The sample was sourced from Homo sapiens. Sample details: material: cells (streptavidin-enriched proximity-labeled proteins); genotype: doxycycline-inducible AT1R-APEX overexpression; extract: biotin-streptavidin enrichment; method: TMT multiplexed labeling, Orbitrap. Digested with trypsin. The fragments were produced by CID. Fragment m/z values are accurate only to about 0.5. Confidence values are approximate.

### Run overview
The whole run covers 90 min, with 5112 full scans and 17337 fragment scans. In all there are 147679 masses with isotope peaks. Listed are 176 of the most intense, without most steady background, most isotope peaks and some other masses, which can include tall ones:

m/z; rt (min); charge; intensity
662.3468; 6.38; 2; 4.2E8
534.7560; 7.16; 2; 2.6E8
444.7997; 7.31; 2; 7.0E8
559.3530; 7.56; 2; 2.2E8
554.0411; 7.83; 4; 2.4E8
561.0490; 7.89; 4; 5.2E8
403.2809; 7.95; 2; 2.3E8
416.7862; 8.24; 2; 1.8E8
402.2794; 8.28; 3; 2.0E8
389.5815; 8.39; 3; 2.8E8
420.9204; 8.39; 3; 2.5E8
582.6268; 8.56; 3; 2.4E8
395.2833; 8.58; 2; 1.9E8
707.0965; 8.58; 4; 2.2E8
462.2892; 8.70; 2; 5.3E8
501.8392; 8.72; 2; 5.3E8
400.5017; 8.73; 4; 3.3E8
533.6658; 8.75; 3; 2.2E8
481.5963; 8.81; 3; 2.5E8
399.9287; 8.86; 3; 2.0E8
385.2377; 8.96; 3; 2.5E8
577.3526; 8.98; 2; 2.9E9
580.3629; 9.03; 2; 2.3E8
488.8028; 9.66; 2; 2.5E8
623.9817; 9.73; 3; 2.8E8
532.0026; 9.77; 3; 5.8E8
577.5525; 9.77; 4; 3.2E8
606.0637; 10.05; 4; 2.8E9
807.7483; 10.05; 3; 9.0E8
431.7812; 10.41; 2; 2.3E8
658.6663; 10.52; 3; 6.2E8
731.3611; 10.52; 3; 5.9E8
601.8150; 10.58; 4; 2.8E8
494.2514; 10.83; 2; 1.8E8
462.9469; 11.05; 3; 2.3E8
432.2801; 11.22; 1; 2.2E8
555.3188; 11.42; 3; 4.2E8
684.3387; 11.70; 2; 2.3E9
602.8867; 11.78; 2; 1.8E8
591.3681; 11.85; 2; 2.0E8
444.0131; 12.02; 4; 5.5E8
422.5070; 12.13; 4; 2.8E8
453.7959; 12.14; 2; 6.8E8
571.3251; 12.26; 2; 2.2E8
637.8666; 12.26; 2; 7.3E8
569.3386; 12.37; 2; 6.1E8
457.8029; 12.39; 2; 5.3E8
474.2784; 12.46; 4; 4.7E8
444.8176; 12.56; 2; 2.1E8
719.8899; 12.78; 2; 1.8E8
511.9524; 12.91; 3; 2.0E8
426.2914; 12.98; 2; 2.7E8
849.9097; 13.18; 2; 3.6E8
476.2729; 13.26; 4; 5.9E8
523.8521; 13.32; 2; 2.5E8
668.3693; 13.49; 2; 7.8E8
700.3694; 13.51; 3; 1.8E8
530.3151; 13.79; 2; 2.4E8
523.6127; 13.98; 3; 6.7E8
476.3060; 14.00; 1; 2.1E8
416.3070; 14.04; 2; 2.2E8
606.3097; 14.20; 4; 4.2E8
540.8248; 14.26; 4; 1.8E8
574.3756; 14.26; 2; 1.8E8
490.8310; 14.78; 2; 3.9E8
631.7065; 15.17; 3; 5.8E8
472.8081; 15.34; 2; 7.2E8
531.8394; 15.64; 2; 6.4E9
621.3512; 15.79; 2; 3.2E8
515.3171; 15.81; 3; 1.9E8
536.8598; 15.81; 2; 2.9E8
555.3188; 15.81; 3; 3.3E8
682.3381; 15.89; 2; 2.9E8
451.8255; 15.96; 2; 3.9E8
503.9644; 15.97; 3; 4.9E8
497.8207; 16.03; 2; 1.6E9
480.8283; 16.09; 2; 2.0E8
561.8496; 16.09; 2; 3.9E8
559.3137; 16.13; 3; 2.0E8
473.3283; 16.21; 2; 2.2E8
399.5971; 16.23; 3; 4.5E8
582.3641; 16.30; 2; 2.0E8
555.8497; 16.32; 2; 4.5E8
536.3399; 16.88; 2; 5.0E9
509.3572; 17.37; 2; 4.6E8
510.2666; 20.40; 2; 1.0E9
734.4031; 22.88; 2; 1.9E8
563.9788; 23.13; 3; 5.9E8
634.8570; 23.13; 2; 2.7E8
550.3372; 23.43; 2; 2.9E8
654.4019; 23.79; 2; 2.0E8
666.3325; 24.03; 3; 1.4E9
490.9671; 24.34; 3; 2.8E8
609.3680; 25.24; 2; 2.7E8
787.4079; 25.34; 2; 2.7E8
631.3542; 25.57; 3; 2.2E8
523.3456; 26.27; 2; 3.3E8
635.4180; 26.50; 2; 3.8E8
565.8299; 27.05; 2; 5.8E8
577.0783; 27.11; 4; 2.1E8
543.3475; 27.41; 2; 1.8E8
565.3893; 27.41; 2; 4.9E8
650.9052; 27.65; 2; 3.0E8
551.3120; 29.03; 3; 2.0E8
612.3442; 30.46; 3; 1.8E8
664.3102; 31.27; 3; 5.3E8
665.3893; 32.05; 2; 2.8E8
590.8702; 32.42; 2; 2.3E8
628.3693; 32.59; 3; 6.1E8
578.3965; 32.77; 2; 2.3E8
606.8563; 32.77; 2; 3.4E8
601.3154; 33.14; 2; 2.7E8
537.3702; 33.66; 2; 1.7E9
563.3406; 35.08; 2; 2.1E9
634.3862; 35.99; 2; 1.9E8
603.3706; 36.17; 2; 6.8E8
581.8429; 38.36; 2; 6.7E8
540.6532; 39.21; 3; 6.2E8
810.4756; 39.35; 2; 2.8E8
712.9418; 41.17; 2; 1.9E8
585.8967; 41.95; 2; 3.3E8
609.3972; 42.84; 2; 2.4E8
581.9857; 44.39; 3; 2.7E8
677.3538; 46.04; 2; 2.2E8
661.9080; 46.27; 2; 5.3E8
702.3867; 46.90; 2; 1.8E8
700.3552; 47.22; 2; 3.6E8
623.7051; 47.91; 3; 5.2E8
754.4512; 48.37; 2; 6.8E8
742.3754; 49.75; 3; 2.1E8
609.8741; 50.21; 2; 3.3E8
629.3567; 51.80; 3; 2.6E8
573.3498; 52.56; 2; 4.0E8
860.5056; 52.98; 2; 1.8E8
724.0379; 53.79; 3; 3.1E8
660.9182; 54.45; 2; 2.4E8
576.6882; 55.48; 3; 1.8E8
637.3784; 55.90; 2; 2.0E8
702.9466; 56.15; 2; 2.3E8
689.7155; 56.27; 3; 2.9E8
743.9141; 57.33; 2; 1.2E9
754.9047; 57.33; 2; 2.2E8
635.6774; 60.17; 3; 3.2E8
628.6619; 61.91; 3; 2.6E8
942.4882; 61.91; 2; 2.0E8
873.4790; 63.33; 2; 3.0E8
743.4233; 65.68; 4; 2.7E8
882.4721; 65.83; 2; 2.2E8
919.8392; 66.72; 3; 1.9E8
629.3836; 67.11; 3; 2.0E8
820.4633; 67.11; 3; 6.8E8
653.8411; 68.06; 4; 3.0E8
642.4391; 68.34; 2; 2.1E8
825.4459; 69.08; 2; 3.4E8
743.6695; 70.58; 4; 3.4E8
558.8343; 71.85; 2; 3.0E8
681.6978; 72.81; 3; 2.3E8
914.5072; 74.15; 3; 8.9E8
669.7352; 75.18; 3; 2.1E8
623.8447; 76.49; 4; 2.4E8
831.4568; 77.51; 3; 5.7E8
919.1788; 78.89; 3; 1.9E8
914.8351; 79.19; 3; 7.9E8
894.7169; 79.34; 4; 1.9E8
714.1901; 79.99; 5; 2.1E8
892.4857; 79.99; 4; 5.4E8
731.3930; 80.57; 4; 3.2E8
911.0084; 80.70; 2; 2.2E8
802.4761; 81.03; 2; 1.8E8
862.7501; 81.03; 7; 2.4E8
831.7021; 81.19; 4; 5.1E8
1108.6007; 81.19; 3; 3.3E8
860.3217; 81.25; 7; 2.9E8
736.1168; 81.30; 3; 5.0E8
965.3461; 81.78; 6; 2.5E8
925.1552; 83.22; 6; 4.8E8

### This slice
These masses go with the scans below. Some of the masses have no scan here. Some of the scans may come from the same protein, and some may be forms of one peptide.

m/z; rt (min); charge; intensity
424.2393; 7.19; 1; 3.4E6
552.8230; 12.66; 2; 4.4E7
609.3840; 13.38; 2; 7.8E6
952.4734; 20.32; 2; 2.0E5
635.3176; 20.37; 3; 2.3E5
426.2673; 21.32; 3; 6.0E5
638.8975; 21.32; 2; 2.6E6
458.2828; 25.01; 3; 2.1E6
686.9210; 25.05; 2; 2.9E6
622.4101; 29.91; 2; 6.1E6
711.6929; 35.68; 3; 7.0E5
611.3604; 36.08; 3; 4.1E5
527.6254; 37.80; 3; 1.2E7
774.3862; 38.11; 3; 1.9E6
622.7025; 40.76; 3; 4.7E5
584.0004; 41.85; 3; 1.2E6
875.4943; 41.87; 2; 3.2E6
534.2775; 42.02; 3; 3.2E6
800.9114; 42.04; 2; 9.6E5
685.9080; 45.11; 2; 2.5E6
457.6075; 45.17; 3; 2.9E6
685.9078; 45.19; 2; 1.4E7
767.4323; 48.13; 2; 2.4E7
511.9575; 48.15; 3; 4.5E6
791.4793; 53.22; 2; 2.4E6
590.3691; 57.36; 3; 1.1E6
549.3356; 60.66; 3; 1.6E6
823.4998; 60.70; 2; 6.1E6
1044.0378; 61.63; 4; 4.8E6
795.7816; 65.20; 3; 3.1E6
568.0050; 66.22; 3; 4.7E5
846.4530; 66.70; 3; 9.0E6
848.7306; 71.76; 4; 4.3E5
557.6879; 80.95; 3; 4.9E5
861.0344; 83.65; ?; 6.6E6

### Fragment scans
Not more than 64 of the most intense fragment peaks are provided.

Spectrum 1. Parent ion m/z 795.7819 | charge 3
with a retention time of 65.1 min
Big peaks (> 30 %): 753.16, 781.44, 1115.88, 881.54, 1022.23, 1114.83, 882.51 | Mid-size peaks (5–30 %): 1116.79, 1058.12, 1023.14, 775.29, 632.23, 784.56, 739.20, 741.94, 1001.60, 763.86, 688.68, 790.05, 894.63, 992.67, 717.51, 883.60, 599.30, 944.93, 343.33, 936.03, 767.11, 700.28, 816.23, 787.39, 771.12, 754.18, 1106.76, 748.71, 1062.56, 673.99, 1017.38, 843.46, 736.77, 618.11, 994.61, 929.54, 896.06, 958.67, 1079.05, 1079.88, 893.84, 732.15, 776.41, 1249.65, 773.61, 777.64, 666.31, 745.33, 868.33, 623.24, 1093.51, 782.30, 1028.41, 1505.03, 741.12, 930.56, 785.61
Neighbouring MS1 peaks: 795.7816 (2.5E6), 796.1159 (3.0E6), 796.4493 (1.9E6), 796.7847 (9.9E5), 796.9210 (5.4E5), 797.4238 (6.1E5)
Interpreted peaks: 343.33 b(1), 599.30 y(5) or b(4), 700.28 b(5), 745.33 y(14)(2+), 753.16 b(13)(2+), 784.56 y(7), 785.61 y(7) M+1, 790.05 precursor-H2O(3+), 843.46 y(16)(2+), 881.54 y(8), 944.93 b(17)(2+), 1022.23 y(20)(2+), 1505.03 b(13)
Assignment: [TMT6plex]-LGAQTPVGVSTLEPGQTLLPR + a sodium ion in place of a proton (+21.982 Da) (site open)
Match confidence: 0.30
Protein: FERM, ARHGEF and pleckstrin domain-containing protein 2 (FARP2, O94887), if the peptide is right

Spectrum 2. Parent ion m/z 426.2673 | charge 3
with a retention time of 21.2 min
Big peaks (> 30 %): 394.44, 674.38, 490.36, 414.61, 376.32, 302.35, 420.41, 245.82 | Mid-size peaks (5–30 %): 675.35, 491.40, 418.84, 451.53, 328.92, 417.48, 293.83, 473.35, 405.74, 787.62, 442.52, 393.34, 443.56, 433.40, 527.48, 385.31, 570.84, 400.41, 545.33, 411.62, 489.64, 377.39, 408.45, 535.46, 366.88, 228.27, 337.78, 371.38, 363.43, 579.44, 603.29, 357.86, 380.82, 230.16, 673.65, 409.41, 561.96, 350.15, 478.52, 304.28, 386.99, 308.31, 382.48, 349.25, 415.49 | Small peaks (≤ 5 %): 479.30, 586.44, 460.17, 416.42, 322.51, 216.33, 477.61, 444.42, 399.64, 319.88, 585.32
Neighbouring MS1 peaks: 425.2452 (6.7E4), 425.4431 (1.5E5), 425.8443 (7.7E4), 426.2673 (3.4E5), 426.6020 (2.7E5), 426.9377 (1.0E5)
Interpreted peaks: 245.82 y(2)(2+), 302.35 y(3)(2+), 328.92 b(4)-H2O(2+), 366.88 y(4)(2+), 376.32 y(1), 377.39 y(1) M+1, 385.31 b(5)-H2O(2+), 394.44 b(5)(2+), 408.45 y(5)-H2O(2+), 417.48 y(5)(2+), 420.41 precursor-H2O(3+), 442.52 b(6)-H2O(2+), 451.53 b(6)(2+), 473.35 y(2)-NH3, 490.36 y(2), 491.40 y(2) M+1, 545.33 b(3), 586.44 y(3)-NH3, 603.29 y(3), 674.38 b(4), 675.35 b(4) M+1, 787.62 b(5)
Assignment: [TMT6plex]-TLTELNK[TMT6plex]
Match confidence: 0.99
Protein: Synaptosomal-associated protein 23 (SNAP23, O00161)

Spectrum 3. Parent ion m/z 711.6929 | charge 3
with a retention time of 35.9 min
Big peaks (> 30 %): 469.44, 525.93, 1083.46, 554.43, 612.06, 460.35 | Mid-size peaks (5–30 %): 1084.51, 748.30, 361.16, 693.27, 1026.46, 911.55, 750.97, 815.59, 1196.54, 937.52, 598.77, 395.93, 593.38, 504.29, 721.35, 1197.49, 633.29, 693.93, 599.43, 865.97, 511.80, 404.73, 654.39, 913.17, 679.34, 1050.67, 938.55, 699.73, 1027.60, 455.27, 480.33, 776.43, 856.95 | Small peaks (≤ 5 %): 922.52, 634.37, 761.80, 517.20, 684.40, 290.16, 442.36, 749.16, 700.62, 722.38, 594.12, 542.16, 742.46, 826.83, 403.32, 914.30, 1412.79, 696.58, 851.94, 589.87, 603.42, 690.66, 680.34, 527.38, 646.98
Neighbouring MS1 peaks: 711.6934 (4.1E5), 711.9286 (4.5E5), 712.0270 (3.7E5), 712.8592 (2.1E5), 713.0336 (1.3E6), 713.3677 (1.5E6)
Interpreted peaks: 290.16 y(2), 361.16 b(4)(2+), 395.93 b(5)-H2O(2+), 403.32 y(3), 404.73 b(5)(2+), 460.35 b(6)-H2O(2+), 469.44 b(6)(2+), 480.33 b(2), 504.29 y(4), 525.93 b(7)(2+), 542.16 y(9)(2+), 554.43 b(8)(2+), 593.38 b(3), 598.77 y(10)(2+), 612.06 b(9)(2+), 633.29 y(5), 684.40 b(10)-H2O(2+), 693.27 b(10)(2+), 721.35 b(4), 722.38 b(4) M+1, 748.30 y(6), 749.16 y(6) M+1, 750.97 b(11)(2+), 761.80 y(13)-H2O(2+), 815.59 b(12)(2+), 856.95 b(13)-H2O(2+), 865.97 b(13)(2+), 911.55 y(7), 922.52 b(14)(2+), 937.52 b(6), 938.55 b(6) M+1, 1026.46 y(8), 1027.60 y(8) M+1, 1050.67 b(7), 1083.46 y(9), 1084.51 y(9) M+1, 1196.54 y(10), 1197.49 y(10) M+1
Assignment: [TMT6plex]-HLLQSEIGDYDETLDR
Match confidence: 0.99
Protein: FERM, ARHGEF and pleckstrin domain-containing protein 2 (FARP2, O94887)

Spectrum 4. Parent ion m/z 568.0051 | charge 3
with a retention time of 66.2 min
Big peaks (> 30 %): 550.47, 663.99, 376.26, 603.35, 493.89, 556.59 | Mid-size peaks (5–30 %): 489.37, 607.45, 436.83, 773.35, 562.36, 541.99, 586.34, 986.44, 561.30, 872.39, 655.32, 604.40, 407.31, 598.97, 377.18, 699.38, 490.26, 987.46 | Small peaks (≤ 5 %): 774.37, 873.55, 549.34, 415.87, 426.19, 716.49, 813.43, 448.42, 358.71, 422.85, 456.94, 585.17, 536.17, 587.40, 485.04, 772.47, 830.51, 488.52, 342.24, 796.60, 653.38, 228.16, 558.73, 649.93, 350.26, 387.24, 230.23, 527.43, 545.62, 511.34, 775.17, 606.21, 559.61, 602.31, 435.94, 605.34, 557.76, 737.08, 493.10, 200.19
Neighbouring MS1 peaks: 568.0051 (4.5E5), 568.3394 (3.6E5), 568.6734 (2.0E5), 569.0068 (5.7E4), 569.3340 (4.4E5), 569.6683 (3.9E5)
Interpreted peaks: 358.71 y(4)(2+), 376.26 y(1), 377.18 y(1) M+1, 415.87 y(5)(2+), 436.83 b(6)(2+), 489.37 y(2), 490.26 y(2) M+1, 493.89 b(7)(2+), 550.47 b(8)(2+), 561.30 b(3), 586.34 y(3)-NH3, 587.40 y(3)-NH3 M+1, 603.35 y(3), 604.40 y(3) M+1, 607.45 b(9)(2+), 655.32 b(10)-H2O(2+) or b(10)-NH3(2+), 663.99 b(10)(2+), 699.38 y(4)-NH3, 716.49 y(4), 773.35 b(5), 774.37 b(5) M+1, 813.43 y(5)-NH3, 830.51 y(5), 872.39 b(6), 873.55 b(6) M+1, 986.44 b(7), 987.46 b(7) M+1
Assignment: [TMT6plex]-ISMPDVNLNLK[TMT6plex]
Match confidence: 0.99
Protein: Neuroblast differentiation-associated protein AHNAK (AHNAK, Q09666)

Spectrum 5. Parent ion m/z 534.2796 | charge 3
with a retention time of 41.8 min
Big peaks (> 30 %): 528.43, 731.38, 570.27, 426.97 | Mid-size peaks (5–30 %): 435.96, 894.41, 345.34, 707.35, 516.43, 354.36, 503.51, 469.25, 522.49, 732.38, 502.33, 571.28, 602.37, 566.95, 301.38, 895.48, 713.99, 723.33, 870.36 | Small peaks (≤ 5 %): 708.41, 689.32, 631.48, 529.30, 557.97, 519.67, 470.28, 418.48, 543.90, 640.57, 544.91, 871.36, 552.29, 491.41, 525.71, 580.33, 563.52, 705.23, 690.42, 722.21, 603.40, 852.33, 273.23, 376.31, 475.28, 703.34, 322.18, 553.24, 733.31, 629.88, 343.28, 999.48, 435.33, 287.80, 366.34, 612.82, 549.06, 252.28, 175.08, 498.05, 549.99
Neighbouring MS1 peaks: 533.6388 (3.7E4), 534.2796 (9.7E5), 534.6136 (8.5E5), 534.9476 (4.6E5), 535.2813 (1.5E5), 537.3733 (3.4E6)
Interpreted peaks: 345.34 y(5)-H2O(2+), 354.36 y(5)(2+), 426.97 y(6)-H2O(2+), 435.96 y(6)(2+), 469.25 y(3), 470.28 y(3) M+1, 516.43 b(6)(2+), 528.43 precursor-H2O(3+), 552.29 y(4)-H2O, 566.95 b(7)(2+), 570.27 y(4), 571.28 y(4) M+1, 602.37 b(3), 603.40 b(3) M+1, 631.48 b(8)-H2O(2+), 640.57 b(8)(2+), 689.32 y(5)-H2O, 690.42 y(5)-H2O M+1, 707.35 y(5), 708.41 y(5) M+1, 713.99 b(9)(2+), 731.38 b(4), 732.38 b(4) M+1, 870.36 y(6), 871.36 y(6) M+1, 894.41 b(5), 895.48 b(5) M+1, 999.48 y(7)
Assignment: [TMT6plex]-IC[Carbamidomethyl]VEYHTFFR
Match confidence: 0.90
Protein: FERM, ARHGEF and pleckstrin domain-containing protein 2 (FARP2, O94887)

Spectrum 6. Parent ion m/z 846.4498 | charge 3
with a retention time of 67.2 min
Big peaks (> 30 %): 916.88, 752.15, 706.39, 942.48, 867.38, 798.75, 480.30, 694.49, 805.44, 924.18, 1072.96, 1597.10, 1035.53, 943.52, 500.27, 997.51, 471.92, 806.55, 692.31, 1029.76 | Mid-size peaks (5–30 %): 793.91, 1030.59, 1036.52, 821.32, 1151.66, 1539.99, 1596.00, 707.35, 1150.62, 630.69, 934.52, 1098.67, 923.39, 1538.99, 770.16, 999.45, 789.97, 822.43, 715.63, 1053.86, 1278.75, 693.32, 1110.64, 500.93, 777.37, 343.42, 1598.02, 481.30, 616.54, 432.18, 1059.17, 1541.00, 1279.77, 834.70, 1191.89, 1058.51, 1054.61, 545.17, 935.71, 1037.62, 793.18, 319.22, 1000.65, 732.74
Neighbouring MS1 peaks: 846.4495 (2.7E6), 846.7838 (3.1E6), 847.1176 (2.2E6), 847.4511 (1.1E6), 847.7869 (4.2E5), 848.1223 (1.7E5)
Interpreted peaks: 319.22 y(3), 432.18 y(4), 471.92 b(6)(2+), 480.30 b(2), 481.30 b(2) M+1, 500.27 b(7)(2+), 545.17 y(5), 692.31 y(6), 693.32 y(6) M+1, 694.49 b(10)(2+), 706.39 b(4), 707.35 b(4) M+1, 752.15 b(11)(2+), 770.16 y(13)(2+), 798.75 y(14)(2+), 805.44 b(5), 806.55 b(5) M+1, 821.32 y(7), 867.38 y(15)(2+), 916.88 y(16)(2+), 923.39 b(14)(2+), 934.52 y(8), 935.71 y(8) M+1, 942.48 b(6), 943.52 b(6) M+1, 999.45 b(7), 1000.65 b(7) M+1, 1029.76 y(18)(2+), 1035.53 y(9), 1036.52 y(9) M+1, 1053.86 b(16)(2+), 1150.62 y(10), 1278.75 y(11), 1279.77 y(11) M+1
Assignment: [TMT6plex]-LHPEVHGPYQDTLEFLLGSR
Match confidence: 0.99
Protein: FERM, ARHGEF and pleckstrin domain-containing protein 2 (FARP2, O94887)

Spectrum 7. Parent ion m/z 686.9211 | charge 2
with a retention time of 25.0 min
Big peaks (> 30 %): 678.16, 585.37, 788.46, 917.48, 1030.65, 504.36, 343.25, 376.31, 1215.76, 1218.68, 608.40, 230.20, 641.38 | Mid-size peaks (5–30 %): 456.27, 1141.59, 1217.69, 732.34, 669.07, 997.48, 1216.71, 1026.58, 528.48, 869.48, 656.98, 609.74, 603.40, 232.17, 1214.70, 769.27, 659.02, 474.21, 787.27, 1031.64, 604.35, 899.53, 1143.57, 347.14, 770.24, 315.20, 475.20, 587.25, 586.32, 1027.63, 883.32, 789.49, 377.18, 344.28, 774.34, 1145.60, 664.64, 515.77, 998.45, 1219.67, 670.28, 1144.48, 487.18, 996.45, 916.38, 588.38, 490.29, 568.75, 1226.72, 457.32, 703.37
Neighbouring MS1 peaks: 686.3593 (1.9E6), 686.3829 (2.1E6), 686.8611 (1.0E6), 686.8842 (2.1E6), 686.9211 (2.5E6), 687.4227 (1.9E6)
Interpreted peaks: 315.20 a(1), 343.25 b(1), 376.31 y(1), 377.18 y(1) M+1, 456.27 b(2), 457.32 b(2) M+1, 490.29 b(6)-H2O(2+), 504.36 y(2), 515.77 y(6)(2+), 585.37 b(3), 586.32 b(3) M+1, 641.38 y(3), 678.16 precursor-H2O(2+), 732.34 b(4), 788.46 y(4), 789.49 y(4) M+1, 869.48 b(5), 899.53 y(5)-H2O, 917.48 y(5), 997.48 b(6), 998.45 b(6) M+1, 1030.65 y(6), 1031.64 y(6) M+1
Assignment: [TMT6plex]-ILEFHQK[TMT6plex]
Match confidence: 0.99
Protein: FERM, ARHGEF and pleckstrin domain-containing protein 2 (FARP2, O94887)

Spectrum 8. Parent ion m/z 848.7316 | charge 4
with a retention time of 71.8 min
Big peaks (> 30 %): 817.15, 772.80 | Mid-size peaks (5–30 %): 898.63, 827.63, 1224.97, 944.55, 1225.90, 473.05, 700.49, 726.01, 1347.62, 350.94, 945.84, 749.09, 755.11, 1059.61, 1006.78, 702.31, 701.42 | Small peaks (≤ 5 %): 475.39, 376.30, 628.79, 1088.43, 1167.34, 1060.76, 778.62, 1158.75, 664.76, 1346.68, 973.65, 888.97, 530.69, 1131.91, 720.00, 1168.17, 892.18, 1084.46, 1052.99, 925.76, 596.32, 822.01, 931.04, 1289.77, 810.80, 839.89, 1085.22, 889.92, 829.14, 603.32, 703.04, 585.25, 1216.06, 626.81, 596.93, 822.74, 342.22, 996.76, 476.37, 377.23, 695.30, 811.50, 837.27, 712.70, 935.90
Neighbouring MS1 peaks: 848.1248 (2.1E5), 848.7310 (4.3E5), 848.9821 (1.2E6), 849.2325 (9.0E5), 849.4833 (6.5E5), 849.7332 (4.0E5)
Interpreted peaks: 350.94 y(4)(2+), 376.30 y(1), 377.23 y(1) M+1, 473.05 y(6)(2+), 475.39 y(2), 476.37 y(2) M+1, 700.49 y(4), 702.31 b(14)(3+), 726.01 b(15)(3+), 749.09 y(12)-H2O(2+) or b(16)-H2O(3+), 755.11 b(16)(3+), 772.80 b(17)-H2O(3+) or b(17)-NH3(3+), 817.15 b(18)(3+), 944.55 y(6), 1059.61 y(7), 1060.76 y(7) M+1, 1088.43 b(15)(2+), 1131.91 b(16)(2+), 1167.34 b(17)(2+), 1224.97 b(18)(2+), 1346.68 b(20)(2+)
Assignment: [TMT6plex]-NIVHC[Carbamidomethyl]DLK[TMT6plex]PENVLLASADPFPQVK[TMT6plex]
Match confidence: 0.99
Protein: Serine/threonine-protein kinase D2 (PRKD2, Q9BZL6) (or a close relative)

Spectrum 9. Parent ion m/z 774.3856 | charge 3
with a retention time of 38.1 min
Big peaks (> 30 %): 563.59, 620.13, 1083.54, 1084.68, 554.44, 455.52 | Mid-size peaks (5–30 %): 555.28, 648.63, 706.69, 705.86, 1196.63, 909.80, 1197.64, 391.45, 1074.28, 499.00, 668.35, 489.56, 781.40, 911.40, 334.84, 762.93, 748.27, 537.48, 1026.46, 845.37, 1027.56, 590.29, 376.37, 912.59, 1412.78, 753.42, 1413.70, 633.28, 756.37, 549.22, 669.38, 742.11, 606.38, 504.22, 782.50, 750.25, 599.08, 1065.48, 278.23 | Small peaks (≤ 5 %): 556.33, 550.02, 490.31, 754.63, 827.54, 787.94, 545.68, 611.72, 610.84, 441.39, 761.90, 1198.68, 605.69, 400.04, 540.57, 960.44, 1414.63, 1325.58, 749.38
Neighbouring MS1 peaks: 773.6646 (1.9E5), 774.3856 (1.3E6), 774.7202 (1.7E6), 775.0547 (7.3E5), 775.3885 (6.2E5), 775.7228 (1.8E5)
Compared with scan 3, this peptide measures about 188.08 Da heavier. Recurring here: that scan's y(4), y(5), y(6), y(7), y(8), y(9), y(10) and y(10)(2+). Shifted by that mass, divided by the ion's charge: that scan's b(2) to 668.35 (b(4) here), b(3) to 781.40 (b(5) here), b(4)(2+) to 455.52 (b(6)(2+) here), b(5)(2+) to 499.00 (b(7)(2+) here), b(6)(2+) to 563.59 (b(8)(2+) here).
Interpreted peaks: 278.23 b(3)(2+), 334.84 b(4)(2+), 391.45 b(5)(2+), 455.52 b(6)(2+), 499.00 b(7)(2+), 504.22 y(4), 554.44 b(8)-H2O(2+), 563.59 b(8)(2+), 599.08 y(10)(2+), 610.84 b(9)-H2O(2+), 620.13 b(9)(2+), 633.28 y(5), 648.63 b(10)(2+), 668.35 b(4), 669.38 b(4) M+1, 705.86 b(11)(2+), 706.69 y(12)(2+), 748.27 y(6), 749.38 y(6) M+1, 753.42 a(5), 761.90 y(13)-H2O(2+), 781.40 b(5), 782.50 b(5) M+1, 827.54 y(14)(2+), 845.37 b(13)(2+), 909.80 b(14)(2+) or b(6), 911.40 y(7), 912.59 y(7) M+1, 1026.46 y(8), 1074.28 b(17)(2+), 1083.54 y(9), 1196.63 y(10), 1197.64 y(10) M+1, 1325.58 y(11), 1412.78 y(12), 1413.70 y(12) M+1
Assignment: [TMT6plex]-TSHLLQSEIGDYDETLDR
Match confidence: 0.99
Protein: FERM, ARHGEF and pleckstrin domain-containing protein 2 (FARP2, O94887)

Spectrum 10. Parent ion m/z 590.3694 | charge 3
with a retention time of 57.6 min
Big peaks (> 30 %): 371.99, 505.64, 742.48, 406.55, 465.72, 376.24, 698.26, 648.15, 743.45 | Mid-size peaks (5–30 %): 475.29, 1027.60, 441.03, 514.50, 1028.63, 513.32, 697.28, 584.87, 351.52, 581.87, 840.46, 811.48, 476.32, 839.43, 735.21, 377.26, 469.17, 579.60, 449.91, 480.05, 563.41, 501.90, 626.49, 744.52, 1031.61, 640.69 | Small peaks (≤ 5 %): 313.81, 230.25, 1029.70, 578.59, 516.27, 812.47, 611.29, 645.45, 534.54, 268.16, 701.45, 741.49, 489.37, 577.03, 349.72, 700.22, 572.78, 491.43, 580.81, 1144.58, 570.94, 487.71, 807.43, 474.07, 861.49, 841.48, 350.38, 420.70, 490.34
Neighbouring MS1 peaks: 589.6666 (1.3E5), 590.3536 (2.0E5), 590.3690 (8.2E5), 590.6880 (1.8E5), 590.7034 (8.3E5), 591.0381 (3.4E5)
Interpreted peaks: 371.99 y(5)(2+), 376.24 y(1), 377.26 y(1) M+1, 406.55 b(6)(2+), 441.03 b(7)-H2O(2+), 449.91 b(7)(2+), 475.29 y(2), 476.32 y(2) M+1, 514.50 b(8)(2+), 645.45 y(4), 648.15 b(11)(2+), 697.28 b(12)(2+), 698.26 b(5), 735.21 y(12)(2+), 742.48 y(5), 743.45 y(5) M+1, 811.48 b(6), 812.47 b(6) M+1, 1027.60 b(8), 1028.63 b(8) M+1
Assignment: [TMT6plex]-AGNILLSEPGLVK[TMT6plex]
Match confidence: 0.99
Protein: Serine/threonine-protein kinase TAO2 (TAOK2, Q9UL54)

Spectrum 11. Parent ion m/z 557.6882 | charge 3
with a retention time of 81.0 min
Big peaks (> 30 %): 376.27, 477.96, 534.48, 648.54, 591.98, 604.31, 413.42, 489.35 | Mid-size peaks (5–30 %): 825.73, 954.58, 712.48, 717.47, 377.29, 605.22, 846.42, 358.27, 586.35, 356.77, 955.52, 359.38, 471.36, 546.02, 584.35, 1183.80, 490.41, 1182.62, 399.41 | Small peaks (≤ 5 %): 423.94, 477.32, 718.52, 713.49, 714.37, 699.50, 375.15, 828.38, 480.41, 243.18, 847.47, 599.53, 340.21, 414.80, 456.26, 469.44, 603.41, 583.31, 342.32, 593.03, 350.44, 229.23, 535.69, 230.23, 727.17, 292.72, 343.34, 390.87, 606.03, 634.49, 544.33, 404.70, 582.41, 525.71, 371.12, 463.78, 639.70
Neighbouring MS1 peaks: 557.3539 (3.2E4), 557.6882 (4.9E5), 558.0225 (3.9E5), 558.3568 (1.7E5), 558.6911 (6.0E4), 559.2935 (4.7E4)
Interpreted peaks: 356.77 b(4)(2+), 358.27 y(1)-H2O, 376.27 y(1), 377.29 y(1) M+1, 413.42 b(5)(2+), 414.80 y(5)-H2O(2+), 423.94 y(5)(2+), 456.26 b(2), 477.96 b(6)(2+), 480.41 y(6)(2+), 489.35 y(2), 490.41 y(2) M+1, 534.48 b(7)(2+), 584.35 b(3), 586.35 y(3)-H2O, 591.98 b(8)(2+), 599.53 y(8)-H2O(2+), 604.31 y(3), 605.22 y(3) M+1, 648.54 b(9)(2+), 699.50 y(4)-H2O, 712.48 b(4), 713.49 b(4) M+1, 717.47 y(4), 718.52 y(4) M+1, 825.73 b(5), 846.42 y(5), 847.47 y(5) M+1, 954.58 b(6), 955.52 b(6) M+1, 1182.62 b(8)
Assignment: [TMT6plex]-ILQQIELDLK[TMT6plex]
Match confidence: 0.99
Protein: Eukaryotic initiation factor 4A-I (EIF4A1, P60842)

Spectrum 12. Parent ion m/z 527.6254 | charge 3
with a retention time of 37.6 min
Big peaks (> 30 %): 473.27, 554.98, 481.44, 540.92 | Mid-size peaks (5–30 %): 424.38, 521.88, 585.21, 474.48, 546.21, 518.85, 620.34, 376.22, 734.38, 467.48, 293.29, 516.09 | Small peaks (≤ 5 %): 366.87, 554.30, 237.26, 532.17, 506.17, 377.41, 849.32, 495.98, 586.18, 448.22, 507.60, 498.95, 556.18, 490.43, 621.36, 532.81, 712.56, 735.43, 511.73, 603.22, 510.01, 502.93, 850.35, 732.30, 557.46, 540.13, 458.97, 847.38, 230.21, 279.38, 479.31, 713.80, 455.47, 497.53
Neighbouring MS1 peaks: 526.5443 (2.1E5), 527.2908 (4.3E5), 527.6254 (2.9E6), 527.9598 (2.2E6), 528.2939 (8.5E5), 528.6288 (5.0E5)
Interpreted peaks: 376.22 y(1), 424.38 b(5)(2+), 473.27 y(2)-NH3, 481.44 y(6)(2+), 521.88 precursor-H2O(3+), 546.21 b(7)(2+), 585.21 y(3)-H2O, 586.18 y(3)-H2O M+1, 620.34 b(3), 621.36 b(3) M+1, 734.38 y(4), 735.43 y(4) M+1
Assignment: [TMT6plex]-EC[Carbamidomethyl]TLNMINK[TMT6plex]
Match confidence: 0.55
Protein: Exportin-1 (XPO1, O14980), if the peptide is right

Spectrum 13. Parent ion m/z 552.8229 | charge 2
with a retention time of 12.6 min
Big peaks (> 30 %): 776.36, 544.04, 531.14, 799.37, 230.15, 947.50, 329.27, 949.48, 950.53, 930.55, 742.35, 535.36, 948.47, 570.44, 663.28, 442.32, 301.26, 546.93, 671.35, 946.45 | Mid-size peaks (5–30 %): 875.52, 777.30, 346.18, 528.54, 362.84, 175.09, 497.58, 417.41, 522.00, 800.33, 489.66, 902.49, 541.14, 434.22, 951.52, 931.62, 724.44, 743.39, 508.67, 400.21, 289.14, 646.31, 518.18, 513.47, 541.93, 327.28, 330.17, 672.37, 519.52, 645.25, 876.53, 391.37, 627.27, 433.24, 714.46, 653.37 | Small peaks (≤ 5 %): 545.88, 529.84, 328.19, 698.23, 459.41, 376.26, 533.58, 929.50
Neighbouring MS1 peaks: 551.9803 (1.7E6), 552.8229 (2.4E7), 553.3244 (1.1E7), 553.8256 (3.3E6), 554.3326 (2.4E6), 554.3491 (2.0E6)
Interpreted peaks: 175.09 y(1), 289.14 y(2)-NH3, 301.26 a(1), 329.27 b(1), 346.18 y(3)-NH3, 434.22 y(4), 442.32 b(2), 518.18 y(5)-NH3, 535.36 y(5), 544.04 precursor-H2O(2+), 570.44 b(3), 645.25 y(6)-H2O, 646.31 y(6)-NH3, 653.37 b(4)-H2O, 663.28 y(6), 671.35 b(4), 672.37 b(4) M+1, 714.46 a(5), 724.44 b(5)-H2O, 742.35 b(5), 743.39 b(5) M+1, 776.36 y(7), 777.30 y(7) M+1, 799.37 b(6), 800.33 b(6) M+1, 902.49 a(7), 930.55 b(7), 931.62 b(7) M+1
Assignment: [TMT6plex]-VLQTAGMR
Match confidence: 0.99
Protein: FERM, ARHGEF and pleckstrin domain-containing protein 2 (FARP2, O94887)

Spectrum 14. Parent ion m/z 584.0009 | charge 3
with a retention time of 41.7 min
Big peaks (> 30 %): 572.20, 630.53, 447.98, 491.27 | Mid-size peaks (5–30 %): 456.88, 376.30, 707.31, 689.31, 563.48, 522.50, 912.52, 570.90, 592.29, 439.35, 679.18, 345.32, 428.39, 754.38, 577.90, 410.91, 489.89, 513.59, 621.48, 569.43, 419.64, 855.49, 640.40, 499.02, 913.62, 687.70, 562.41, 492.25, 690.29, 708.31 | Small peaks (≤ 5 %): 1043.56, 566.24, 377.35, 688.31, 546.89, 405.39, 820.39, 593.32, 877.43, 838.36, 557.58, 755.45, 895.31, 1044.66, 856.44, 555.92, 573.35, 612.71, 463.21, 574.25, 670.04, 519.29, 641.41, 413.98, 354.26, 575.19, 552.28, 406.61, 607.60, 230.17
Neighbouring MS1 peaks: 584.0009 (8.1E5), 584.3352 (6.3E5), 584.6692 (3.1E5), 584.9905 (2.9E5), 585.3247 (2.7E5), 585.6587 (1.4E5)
Interpreted peaks: 376.30 y(1), 377.35 y(1) M+1, 428.39 b(6)(2+) or a(2), 447.98 y(6)(2+) or b(7)-H2O(2+), 456.88 b(7)(2+), 489.89 y(7)-H2O(2+), 491.27 y(2), 492.25 y(2) M+1, 522.50 b(8)(2+), 555.92 y(8)(2+), 569.43 b(3), 570.90 b(9)-H2O(2+), 592.29 y(3), 593.32 y(3) M+1, 621.48 b(10)-H2O(2+), 630.53 b(10)(2+), 640.40 b(4), 641.41 b(4) M+1, 689.31 y(4)-H2O, 707.31 y(4), 708.31 y(4) M+1, 754.38 b(5), 755.45 b(5) M+1, 820.39 y(5)-H2O, 838.36 y(5), 855.49 b(6), 856.44 b(6) M+1, 877.43 y(6)-H2O, 895.31 y(6), 912.52 b(7), 913.62 b(7) M+1, 1043.56 b(8), 1044.66 b(8) M+1
Assignment: [TMT6plex]-ILIANTGMDTDK[TMT6plex]
Match confidence: 0.99
Protein: T-complex protein 1 subunit beta (CCT2, P78371)

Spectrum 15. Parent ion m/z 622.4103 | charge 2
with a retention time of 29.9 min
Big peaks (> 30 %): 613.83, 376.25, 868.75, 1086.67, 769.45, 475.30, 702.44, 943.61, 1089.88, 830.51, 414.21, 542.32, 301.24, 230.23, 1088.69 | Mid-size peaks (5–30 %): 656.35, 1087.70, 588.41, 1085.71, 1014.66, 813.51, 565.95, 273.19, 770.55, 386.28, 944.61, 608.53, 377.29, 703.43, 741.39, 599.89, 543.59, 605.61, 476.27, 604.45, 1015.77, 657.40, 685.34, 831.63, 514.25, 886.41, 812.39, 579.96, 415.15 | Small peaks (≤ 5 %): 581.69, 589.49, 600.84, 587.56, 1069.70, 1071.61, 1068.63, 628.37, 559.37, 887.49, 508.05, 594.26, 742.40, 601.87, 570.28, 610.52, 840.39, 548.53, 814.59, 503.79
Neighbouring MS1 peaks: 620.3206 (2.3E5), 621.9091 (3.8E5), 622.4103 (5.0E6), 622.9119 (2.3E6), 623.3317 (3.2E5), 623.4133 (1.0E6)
Interpreted peaks: 273.19 a(1), 301.24 b(1), 376.25 y(1), 377.29 y(1) M+1, 386.28 a(2), 414.21 b(2), 415.15 b(2) M+1, 475.30 y(2), 476.27 y(2) M+1, 514.25 a(3), 542.32 b(3), 588.41 y(3), 589.49 y(3) M+1, 628.37 a(4), 656.35 b(4), 657.40 b(4) M+1, 685.34 y(4)-NH3, 702.44 y(4), 703.43 y(4) M+1, 769.45 b(5), 770.55 b(5) M+1, 813.51 y(5)-NH3, 814.59 y(5)-NH3 M+1, 830.51 y(5), 831.63 y(5) M+1, 943.61 y(6), 944.61 y(6) M+1
Assignment: [TMT6plex]-ALQNLVK[TMT6plex]
Match confidence: 0.99
Protein: Importin subunit beta-1 (KPNB1, Q14974)

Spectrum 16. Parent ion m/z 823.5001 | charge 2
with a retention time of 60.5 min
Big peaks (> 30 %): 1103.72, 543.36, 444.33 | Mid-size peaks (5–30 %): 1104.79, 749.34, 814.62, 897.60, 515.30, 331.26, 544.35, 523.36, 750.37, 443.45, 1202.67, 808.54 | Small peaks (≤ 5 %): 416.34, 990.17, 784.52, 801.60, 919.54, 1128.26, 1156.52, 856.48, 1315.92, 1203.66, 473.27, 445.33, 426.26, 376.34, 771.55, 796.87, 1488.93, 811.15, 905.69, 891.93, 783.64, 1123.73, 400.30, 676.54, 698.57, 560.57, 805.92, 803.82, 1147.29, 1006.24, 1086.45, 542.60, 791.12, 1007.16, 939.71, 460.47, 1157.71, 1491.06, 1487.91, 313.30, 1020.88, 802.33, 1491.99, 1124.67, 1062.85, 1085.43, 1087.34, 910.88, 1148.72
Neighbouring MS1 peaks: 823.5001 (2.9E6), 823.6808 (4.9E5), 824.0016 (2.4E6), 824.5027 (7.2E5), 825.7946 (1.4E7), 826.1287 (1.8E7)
Interpreted peaks: 331.26 b(1), 376.34 y(1), 416.34 a(2), 426.26 b(2)-H2O, 444.33 b(2), 445.33 b(2) M+1, 460.47 y(6)(2+), 515.30 a(3), 523.36 y(2), 543.36 b(3), 544.35 b(3) M+1, 749.34 y(4), 750.37 y(4) M+1, 784.52 b(6), 814.62 precursor-H2O(2+), 897.60 b(7), 919.54 y(6), 1103.72 y(8), 1104.79 y(8) M+1, 1123.73 b(9), 1124.67 b(9) M+1, 1202.67 y(9), 1203.66 y(9) M+1, 1315.92 y(10)
Assignment: [TMT6plex]-TLVPSGLPEFK[TMT6plex]
Match confidence: 0.99
Protein: FERM, ARHGEF and pleckstrin domain-containing protein 2 (FARP2, O94887)

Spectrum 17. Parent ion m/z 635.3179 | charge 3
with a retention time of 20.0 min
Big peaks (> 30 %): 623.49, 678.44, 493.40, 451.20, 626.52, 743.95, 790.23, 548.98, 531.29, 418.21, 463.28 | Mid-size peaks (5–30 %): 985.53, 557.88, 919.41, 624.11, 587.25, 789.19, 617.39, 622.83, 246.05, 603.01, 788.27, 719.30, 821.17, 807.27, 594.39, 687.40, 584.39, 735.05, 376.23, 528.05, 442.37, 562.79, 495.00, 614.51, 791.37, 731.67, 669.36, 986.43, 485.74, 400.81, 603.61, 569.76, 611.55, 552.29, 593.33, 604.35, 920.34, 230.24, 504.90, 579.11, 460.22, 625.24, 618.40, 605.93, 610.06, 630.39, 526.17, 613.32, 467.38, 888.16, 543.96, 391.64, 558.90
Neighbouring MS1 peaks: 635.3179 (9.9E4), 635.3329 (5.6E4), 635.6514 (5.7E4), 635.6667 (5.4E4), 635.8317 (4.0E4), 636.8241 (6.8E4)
Interpreted peaks: 246.05 y(2), 418.21 y(4), 531.29 y(5), 557.88 y(11)(2+), 584.39 y(12)-H2O(2+), 587.25 b(9)(2+), 593.33 y(12)(2+), 604.35 b(3), 613.32 y(6)-NH3, 630.39 y(6), 678.44 b(11)-H2O(2+), 687.40 b(11)(2+), 719.30 b(4), 735.05 b(12)-H2O(2+), 743.95 b(12)(2+), 788.27 y(8), 790.23 b(5), 791.37 b(5) M+1
Assignment: [TMT6plex]-DC[Carbamidomethyl]VDAPTQGTVLGDAR
Match confidence: 0.99
Protein: Large neutral amino acids transporter small subunit 3 (SLC43A1, O75387)

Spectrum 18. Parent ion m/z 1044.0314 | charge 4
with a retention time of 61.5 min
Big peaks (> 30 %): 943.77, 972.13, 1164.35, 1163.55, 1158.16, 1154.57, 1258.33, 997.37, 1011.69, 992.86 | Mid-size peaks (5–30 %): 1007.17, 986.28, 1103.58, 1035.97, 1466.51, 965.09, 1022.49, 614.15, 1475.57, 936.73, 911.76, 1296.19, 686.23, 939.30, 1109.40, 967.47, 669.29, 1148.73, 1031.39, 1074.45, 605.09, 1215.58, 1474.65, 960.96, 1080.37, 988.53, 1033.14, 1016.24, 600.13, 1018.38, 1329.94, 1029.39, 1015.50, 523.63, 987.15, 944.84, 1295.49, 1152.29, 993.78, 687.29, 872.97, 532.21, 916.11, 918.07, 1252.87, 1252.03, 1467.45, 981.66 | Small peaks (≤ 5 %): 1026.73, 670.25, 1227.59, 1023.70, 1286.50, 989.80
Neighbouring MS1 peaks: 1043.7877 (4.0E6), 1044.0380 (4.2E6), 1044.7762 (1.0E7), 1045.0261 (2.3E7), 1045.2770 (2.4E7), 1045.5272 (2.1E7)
Interpreted peaks: 532.21 y(2), 614.15 b(11)(2+), 911.76 y(14)(2+), 943.77 b(16)(2+), 972.13 b(17)(2+), 997.37 b(8), 1474.65 y(24)(2+), 1475.57 b(27)(2+)
Assignment: [TMT6plex]-AAHSEGNTTAGLDM[Oxidation]REGTIGDMAILGITESFQVK[TMT6plex]R plus a sodium ion in place of a proton (+21.982 Da), site not determined
Match confidence: 0.40
Protein: T-complex protein 1 subunit beta (CCT2, P78371), if the peptide is right

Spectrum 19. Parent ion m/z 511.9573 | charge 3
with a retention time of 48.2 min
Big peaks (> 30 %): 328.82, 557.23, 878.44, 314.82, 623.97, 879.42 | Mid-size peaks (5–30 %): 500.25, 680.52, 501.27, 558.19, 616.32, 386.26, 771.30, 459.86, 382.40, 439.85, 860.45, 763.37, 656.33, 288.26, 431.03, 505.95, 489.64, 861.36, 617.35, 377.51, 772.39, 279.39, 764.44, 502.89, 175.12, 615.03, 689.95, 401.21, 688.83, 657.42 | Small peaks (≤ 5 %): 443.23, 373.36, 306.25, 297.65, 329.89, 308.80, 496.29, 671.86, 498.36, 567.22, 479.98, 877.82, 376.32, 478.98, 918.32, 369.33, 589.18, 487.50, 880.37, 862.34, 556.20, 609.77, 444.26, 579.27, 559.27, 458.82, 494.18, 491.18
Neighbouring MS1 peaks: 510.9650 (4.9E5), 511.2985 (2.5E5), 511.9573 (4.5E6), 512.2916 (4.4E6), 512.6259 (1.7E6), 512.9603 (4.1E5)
Interpreted peaks: 175.12 y(1), 288.26 y(2), 308.80 y(5)(2+), 328.82 b(4)(2+), 382.40 y(6)(2+), 386.26 b(5)(2+), 401.21 y(3), 439.85 y(7)(2+), 443.23 b(2), 459.86 b(6)(2+), 489.64 y(8)(2+), 505.95 precursor-H2O(3+), 557.23 b(3), 558.19 b(3) M+1, 567.22 b(8)(2+), 616.32 y(5), 617.35 y(5) M+1, 623.97 b(9)(2+), 656.33 b(4), 657.42 b(4) M+1, 680.52 b(10)(2+), 763.37 y(6), 764.44 y(6) M+1, 771.30 b(5), 772.39 b(5) M+1, 860.45 y(7)-H2O, 861.36 y(7)-H2O M+1, 878.44 y(7), 879.42 y(7) M+1
Assignment: [TMT6plex]-VNNVDFTNIIR
Match confidence: 0.99
Protein: Tight junction protein 1 (TJP1, Q07157)

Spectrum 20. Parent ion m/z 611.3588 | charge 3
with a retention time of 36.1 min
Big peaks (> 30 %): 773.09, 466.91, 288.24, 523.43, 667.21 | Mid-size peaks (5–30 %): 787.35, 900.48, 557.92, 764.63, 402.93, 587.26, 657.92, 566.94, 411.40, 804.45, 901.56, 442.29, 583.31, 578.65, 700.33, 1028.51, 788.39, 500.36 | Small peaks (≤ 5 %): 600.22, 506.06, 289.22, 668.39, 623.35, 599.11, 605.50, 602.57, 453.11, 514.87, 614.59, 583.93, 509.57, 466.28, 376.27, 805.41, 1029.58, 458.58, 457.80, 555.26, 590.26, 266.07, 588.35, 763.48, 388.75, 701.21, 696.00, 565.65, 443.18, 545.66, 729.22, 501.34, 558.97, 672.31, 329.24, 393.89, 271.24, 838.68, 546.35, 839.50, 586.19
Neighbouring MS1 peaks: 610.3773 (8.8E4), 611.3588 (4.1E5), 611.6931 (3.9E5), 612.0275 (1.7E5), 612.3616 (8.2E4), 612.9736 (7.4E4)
Interpreted peaks: 288.24 y(2), 329.24 b(1), 402.93 b(5)(2+), 442.29 b(2), 443.18 b(2) M+1, 466.91 b(6)(2+), 500.36 y(4), 501.34 y(4) M+1, 523.43 b(7)(2+), 557.92 b(8)-H2O(2+), 566.94 b(8)(2+), 583.31 y(10)(2+), 587.26 y(5), 588.35 y(5) M+1, 623.35 b(9)(2+), 657.92 b(10)-H2O(2+), 667.21 b(10)(2+), 696.00 y(12)(2+), 700.33 y(6), 701.21 y(6) M+1, 764.63 b(12)-NH3(2+), 773.09 b(12)(2+), 787.35 y(7), 788.39 y(7) M+1, 804.45 b(5), 805.41 b(5) M+1, 900.48 y(8), 901.56 y(8) M+1, 1028.51 y(9), 1029.58 y(9) M+1
Assignment: [TMT6plex]-VIPQHQLSISPDIR
Match confidence: 0.99
Protein: Adenylate cyclase type 9 (ADCY9, O60503)

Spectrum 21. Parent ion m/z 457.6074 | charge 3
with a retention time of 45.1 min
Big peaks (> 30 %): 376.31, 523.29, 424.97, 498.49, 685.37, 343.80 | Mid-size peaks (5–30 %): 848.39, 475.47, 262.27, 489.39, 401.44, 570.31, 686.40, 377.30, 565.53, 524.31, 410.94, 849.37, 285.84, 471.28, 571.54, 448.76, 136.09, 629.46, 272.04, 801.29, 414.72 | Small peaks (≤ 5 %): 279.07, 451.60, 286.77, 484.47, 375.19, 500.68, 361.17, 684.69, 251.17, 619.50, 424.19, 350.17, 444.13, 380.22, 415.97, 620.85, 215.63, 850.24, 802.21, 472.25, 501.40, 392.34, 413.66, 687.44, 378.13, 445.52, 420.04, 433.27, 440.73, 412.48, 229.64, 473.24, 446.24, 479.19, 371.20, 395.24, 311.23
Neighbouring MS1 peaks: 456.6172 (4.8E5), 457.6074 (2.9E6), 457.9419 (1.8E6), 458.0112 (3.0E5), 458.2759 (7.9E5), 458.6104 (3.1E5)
Interpreted peaks: 136.09 imm. Y, 262.27 y(2)(2+), 285.84 b(3)(2+), 376.31 y(1), 377.30 y(1) M+1, 401.44 y(4)(2+), 424.97 b(5)(2+), 471.28 b(2), 472.25 b(2) M+1, 489.39 b(6)-H2O(2+), 498.49 b(6)(2+), 523.29 y(2), 524.31 y(2) M+1, 570.31 b(3), 685.37 b(4), 686.40 y(3), 687.44 y(3) M+1, 801.29 y(4), 802.21 y(4) M+1, 848.39 b(5), 849.37 b(5) M+1
Assignment: [TMT6plex]-QLVDYFK[TMT6plex]
Match confidence: 0.98
Protein: FERM, ARHGEF and pleckstrin domain-containing protein 2 (FARP2, O94887)

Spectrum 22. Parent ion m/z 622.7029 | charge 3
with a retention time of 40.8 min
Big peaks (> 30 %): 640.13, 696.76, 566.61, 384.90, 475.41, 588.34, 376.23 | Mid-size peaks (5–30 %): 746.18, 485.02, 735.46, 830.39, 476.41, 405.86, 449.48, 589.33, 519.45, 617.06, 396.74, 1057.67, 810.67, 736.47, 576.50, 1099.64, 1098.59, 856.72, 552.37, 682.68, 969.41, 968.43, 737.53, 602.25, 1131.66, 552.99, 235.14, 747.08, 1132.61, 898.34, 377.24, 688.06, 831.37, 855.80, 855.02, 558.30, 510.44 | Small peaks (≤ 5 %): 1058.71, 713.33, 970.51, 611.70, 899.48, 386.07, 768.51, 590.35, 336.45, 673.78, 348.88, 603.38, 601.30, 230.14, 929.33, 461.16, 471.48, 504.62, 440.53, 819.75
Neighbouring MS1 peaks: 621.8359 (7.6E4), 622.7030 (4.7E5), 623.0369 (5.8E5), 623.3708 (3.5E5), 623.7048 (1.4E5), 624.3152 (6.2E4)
Interpreted peaks: 376.23 y(1), 377.24 y(1) M+1, 384.90 b(5)(2+), 449.48 b(6)(2+), 475.41 y(2), 476.41 y(2) M+1, 485.02 b(7)(2+) or y(6)(2+), 566.61 b(8)(2+), 588.34 y(3), 589.33 y(3) M+1, 617.06 precursor-H2O(3+), 640.13 b(9)(2+), 696.76 b(10)(2+), 735.46 y(4), 736.47 y(4) M+1, 746.18 b(11)(2+), 768.51 b(5), 968.43 b(7), 1098.59 y(7), 1131.66 b(8), 1132.61 b(8) M+1
Assignment: [TMT6plex]-RVPADEAYFIVK[TMT6plex]
Match confidence: 0.99
Protein: FERM, ARHGEF and pleckstrin domain-containing protein 2 (FARP2, O94887)

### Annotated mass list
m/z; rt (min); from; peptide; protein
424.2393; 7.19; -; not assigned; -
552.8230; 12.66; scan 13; [TMT6plex]-VLQTAGMR; FARP2
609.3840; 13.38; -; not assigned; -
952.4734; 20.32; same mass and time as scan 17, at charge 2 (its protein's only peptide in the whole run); [TMT6plex]-DC[Carbamidomethyl]VDAPTQGTVLGDAR; SLC43A1 (rests on one peptide)
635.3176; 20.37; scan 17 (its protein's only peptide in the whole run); [TMT6plex]-DC[Carbamidomethyl]VDAPTQGTVLGDAR; SLC43A1 (rests on one peptide)
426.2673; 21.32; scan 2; [TMT6plex]-TLTELNK[TMT6plex]; SNAP23
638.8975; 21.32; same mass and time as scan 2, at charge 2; [TMT6plex]-TLTELNK[TMT6plex]; SNAP23
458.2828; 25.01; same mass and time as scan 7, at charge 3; [TMT6plex]-ILEFHQK[TMT6plex]; FARP2
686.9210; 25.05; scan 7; [TMT6plex]-ILEFHQK[TMT6plex]; FARP2
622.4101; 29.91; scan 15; [TMT6plex]-ALQNLVK[TMT6plex]; KPNB1
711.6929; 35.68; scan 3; [TMT6plex]-HLLQSEIGDYDETLDR; FARP2
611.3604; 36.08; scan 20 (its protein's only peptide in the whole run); [TMT6plex]-VIPQHQLSISPDIR; ADCY9 (rests on one peptide)
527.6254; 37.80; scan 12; [TMT6plex]-EC[Carbamidomethyl]TLNMINK[TMT6plex] (uncertain); XPO1, if the peptide is right
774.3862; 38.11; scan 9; [TMT6plex]-TSHLLQSEIGDYDETLDR; FARP2
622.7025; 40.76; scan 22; [TMT6plex]-RVPADEAYFIVK[TMT6plex]; FARP2
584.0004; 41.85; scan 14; [TMT6plex]-ILIANTGMDTDK[TMT6plex]; CCT2
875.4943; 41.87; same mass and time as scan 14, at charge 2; [TMT6plex]-ILIANTGMDTDK[TMT6plex]; CCT2
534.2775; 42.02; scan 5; [TMT6plex]-IC[Carbamidomethyl]VEYHTFFR; FARP2
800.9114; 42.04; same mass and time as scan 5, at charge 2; [TMT6plex]-IC[Carbamidomethyl]VEYHTFFR; FARP2
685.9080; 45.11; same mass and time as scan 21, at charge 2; [TMT6plex]-QLVDYFK[TMT6plex]; FARP2
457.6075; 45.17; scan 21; [TMT6plex]-QLVDYFK[TMT6plex]; FARP2
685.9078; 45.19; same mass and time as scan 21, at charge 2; [TMT6plex]-QLVDYFK[TMT6plex]; FARP2
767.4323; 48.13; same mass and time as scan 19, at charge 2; [TMT6plex]-VNNVDFTNIIR; TJP1
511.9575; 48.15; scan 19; [TMT6plex]-VNNVDFTNIIR; TJP1
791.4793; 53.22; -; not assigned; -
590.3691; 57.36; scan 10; [TMT6plex]-AGNILLSEPGLVK[TMT6plex]; TAOK2
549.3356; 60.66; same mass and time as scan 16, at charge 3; [TMT6plex]-TLVPSGLPEFK[TMT6plex]; FARP2
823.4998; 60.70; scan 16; [TMT6plex]-TLVPSGLPEFK[TMT6plex]; FARP2
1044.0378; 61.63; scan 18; [TMT6plex]-AAHSEGNTTAGLDM[Oxidation]REGTIGDMAILGITESFQVK[TMT6plex]R + a sodium ion in place of a proton (+21.982 Da) (site open) (only a guess); CCT2, if the peptide is right
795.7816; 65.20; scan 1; [TMT6plex]-LGAQTPVGVSTLEPGQTLLPR, carrying a sodium ion in place of a proton (+21.982 Da) at an undetermined site (only a guess); FARP2, if the peptide is right
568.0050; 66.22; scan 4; [TMT6plex]-ISMPDVNLNLK[TMT6plex]; AHNAK
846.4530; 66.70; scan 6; [TMT6plex]-LHPEVHGPYQDTLEFLLGSR; FARP2
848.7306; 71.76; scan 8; [TMT6plex]-NIVHC[Carbamidomethyl]DLK[TMT6plex]PENVLLASADPFPQVK[TMT6plex]; PRKD2 (or a close relative)
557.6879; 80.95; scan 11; [TMT6plex]-ILQQIELDLK[TMT6plex]; EIF4A1
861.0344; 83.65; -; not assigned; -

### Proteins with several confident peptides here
- Scans 3, 5, 6, 7, 9, 13, 16, 21 and 22: 9 peptides of FERM, ARHGEF and pleckstrin domain-containing protein 2 (FARP2, O94887). These scans cover residues 10-17, 164-181, 200-206, 284-303, 312-321, 350-356, 413-423 and 530-541 of its 1054 residues. Scan 1 may belong here too.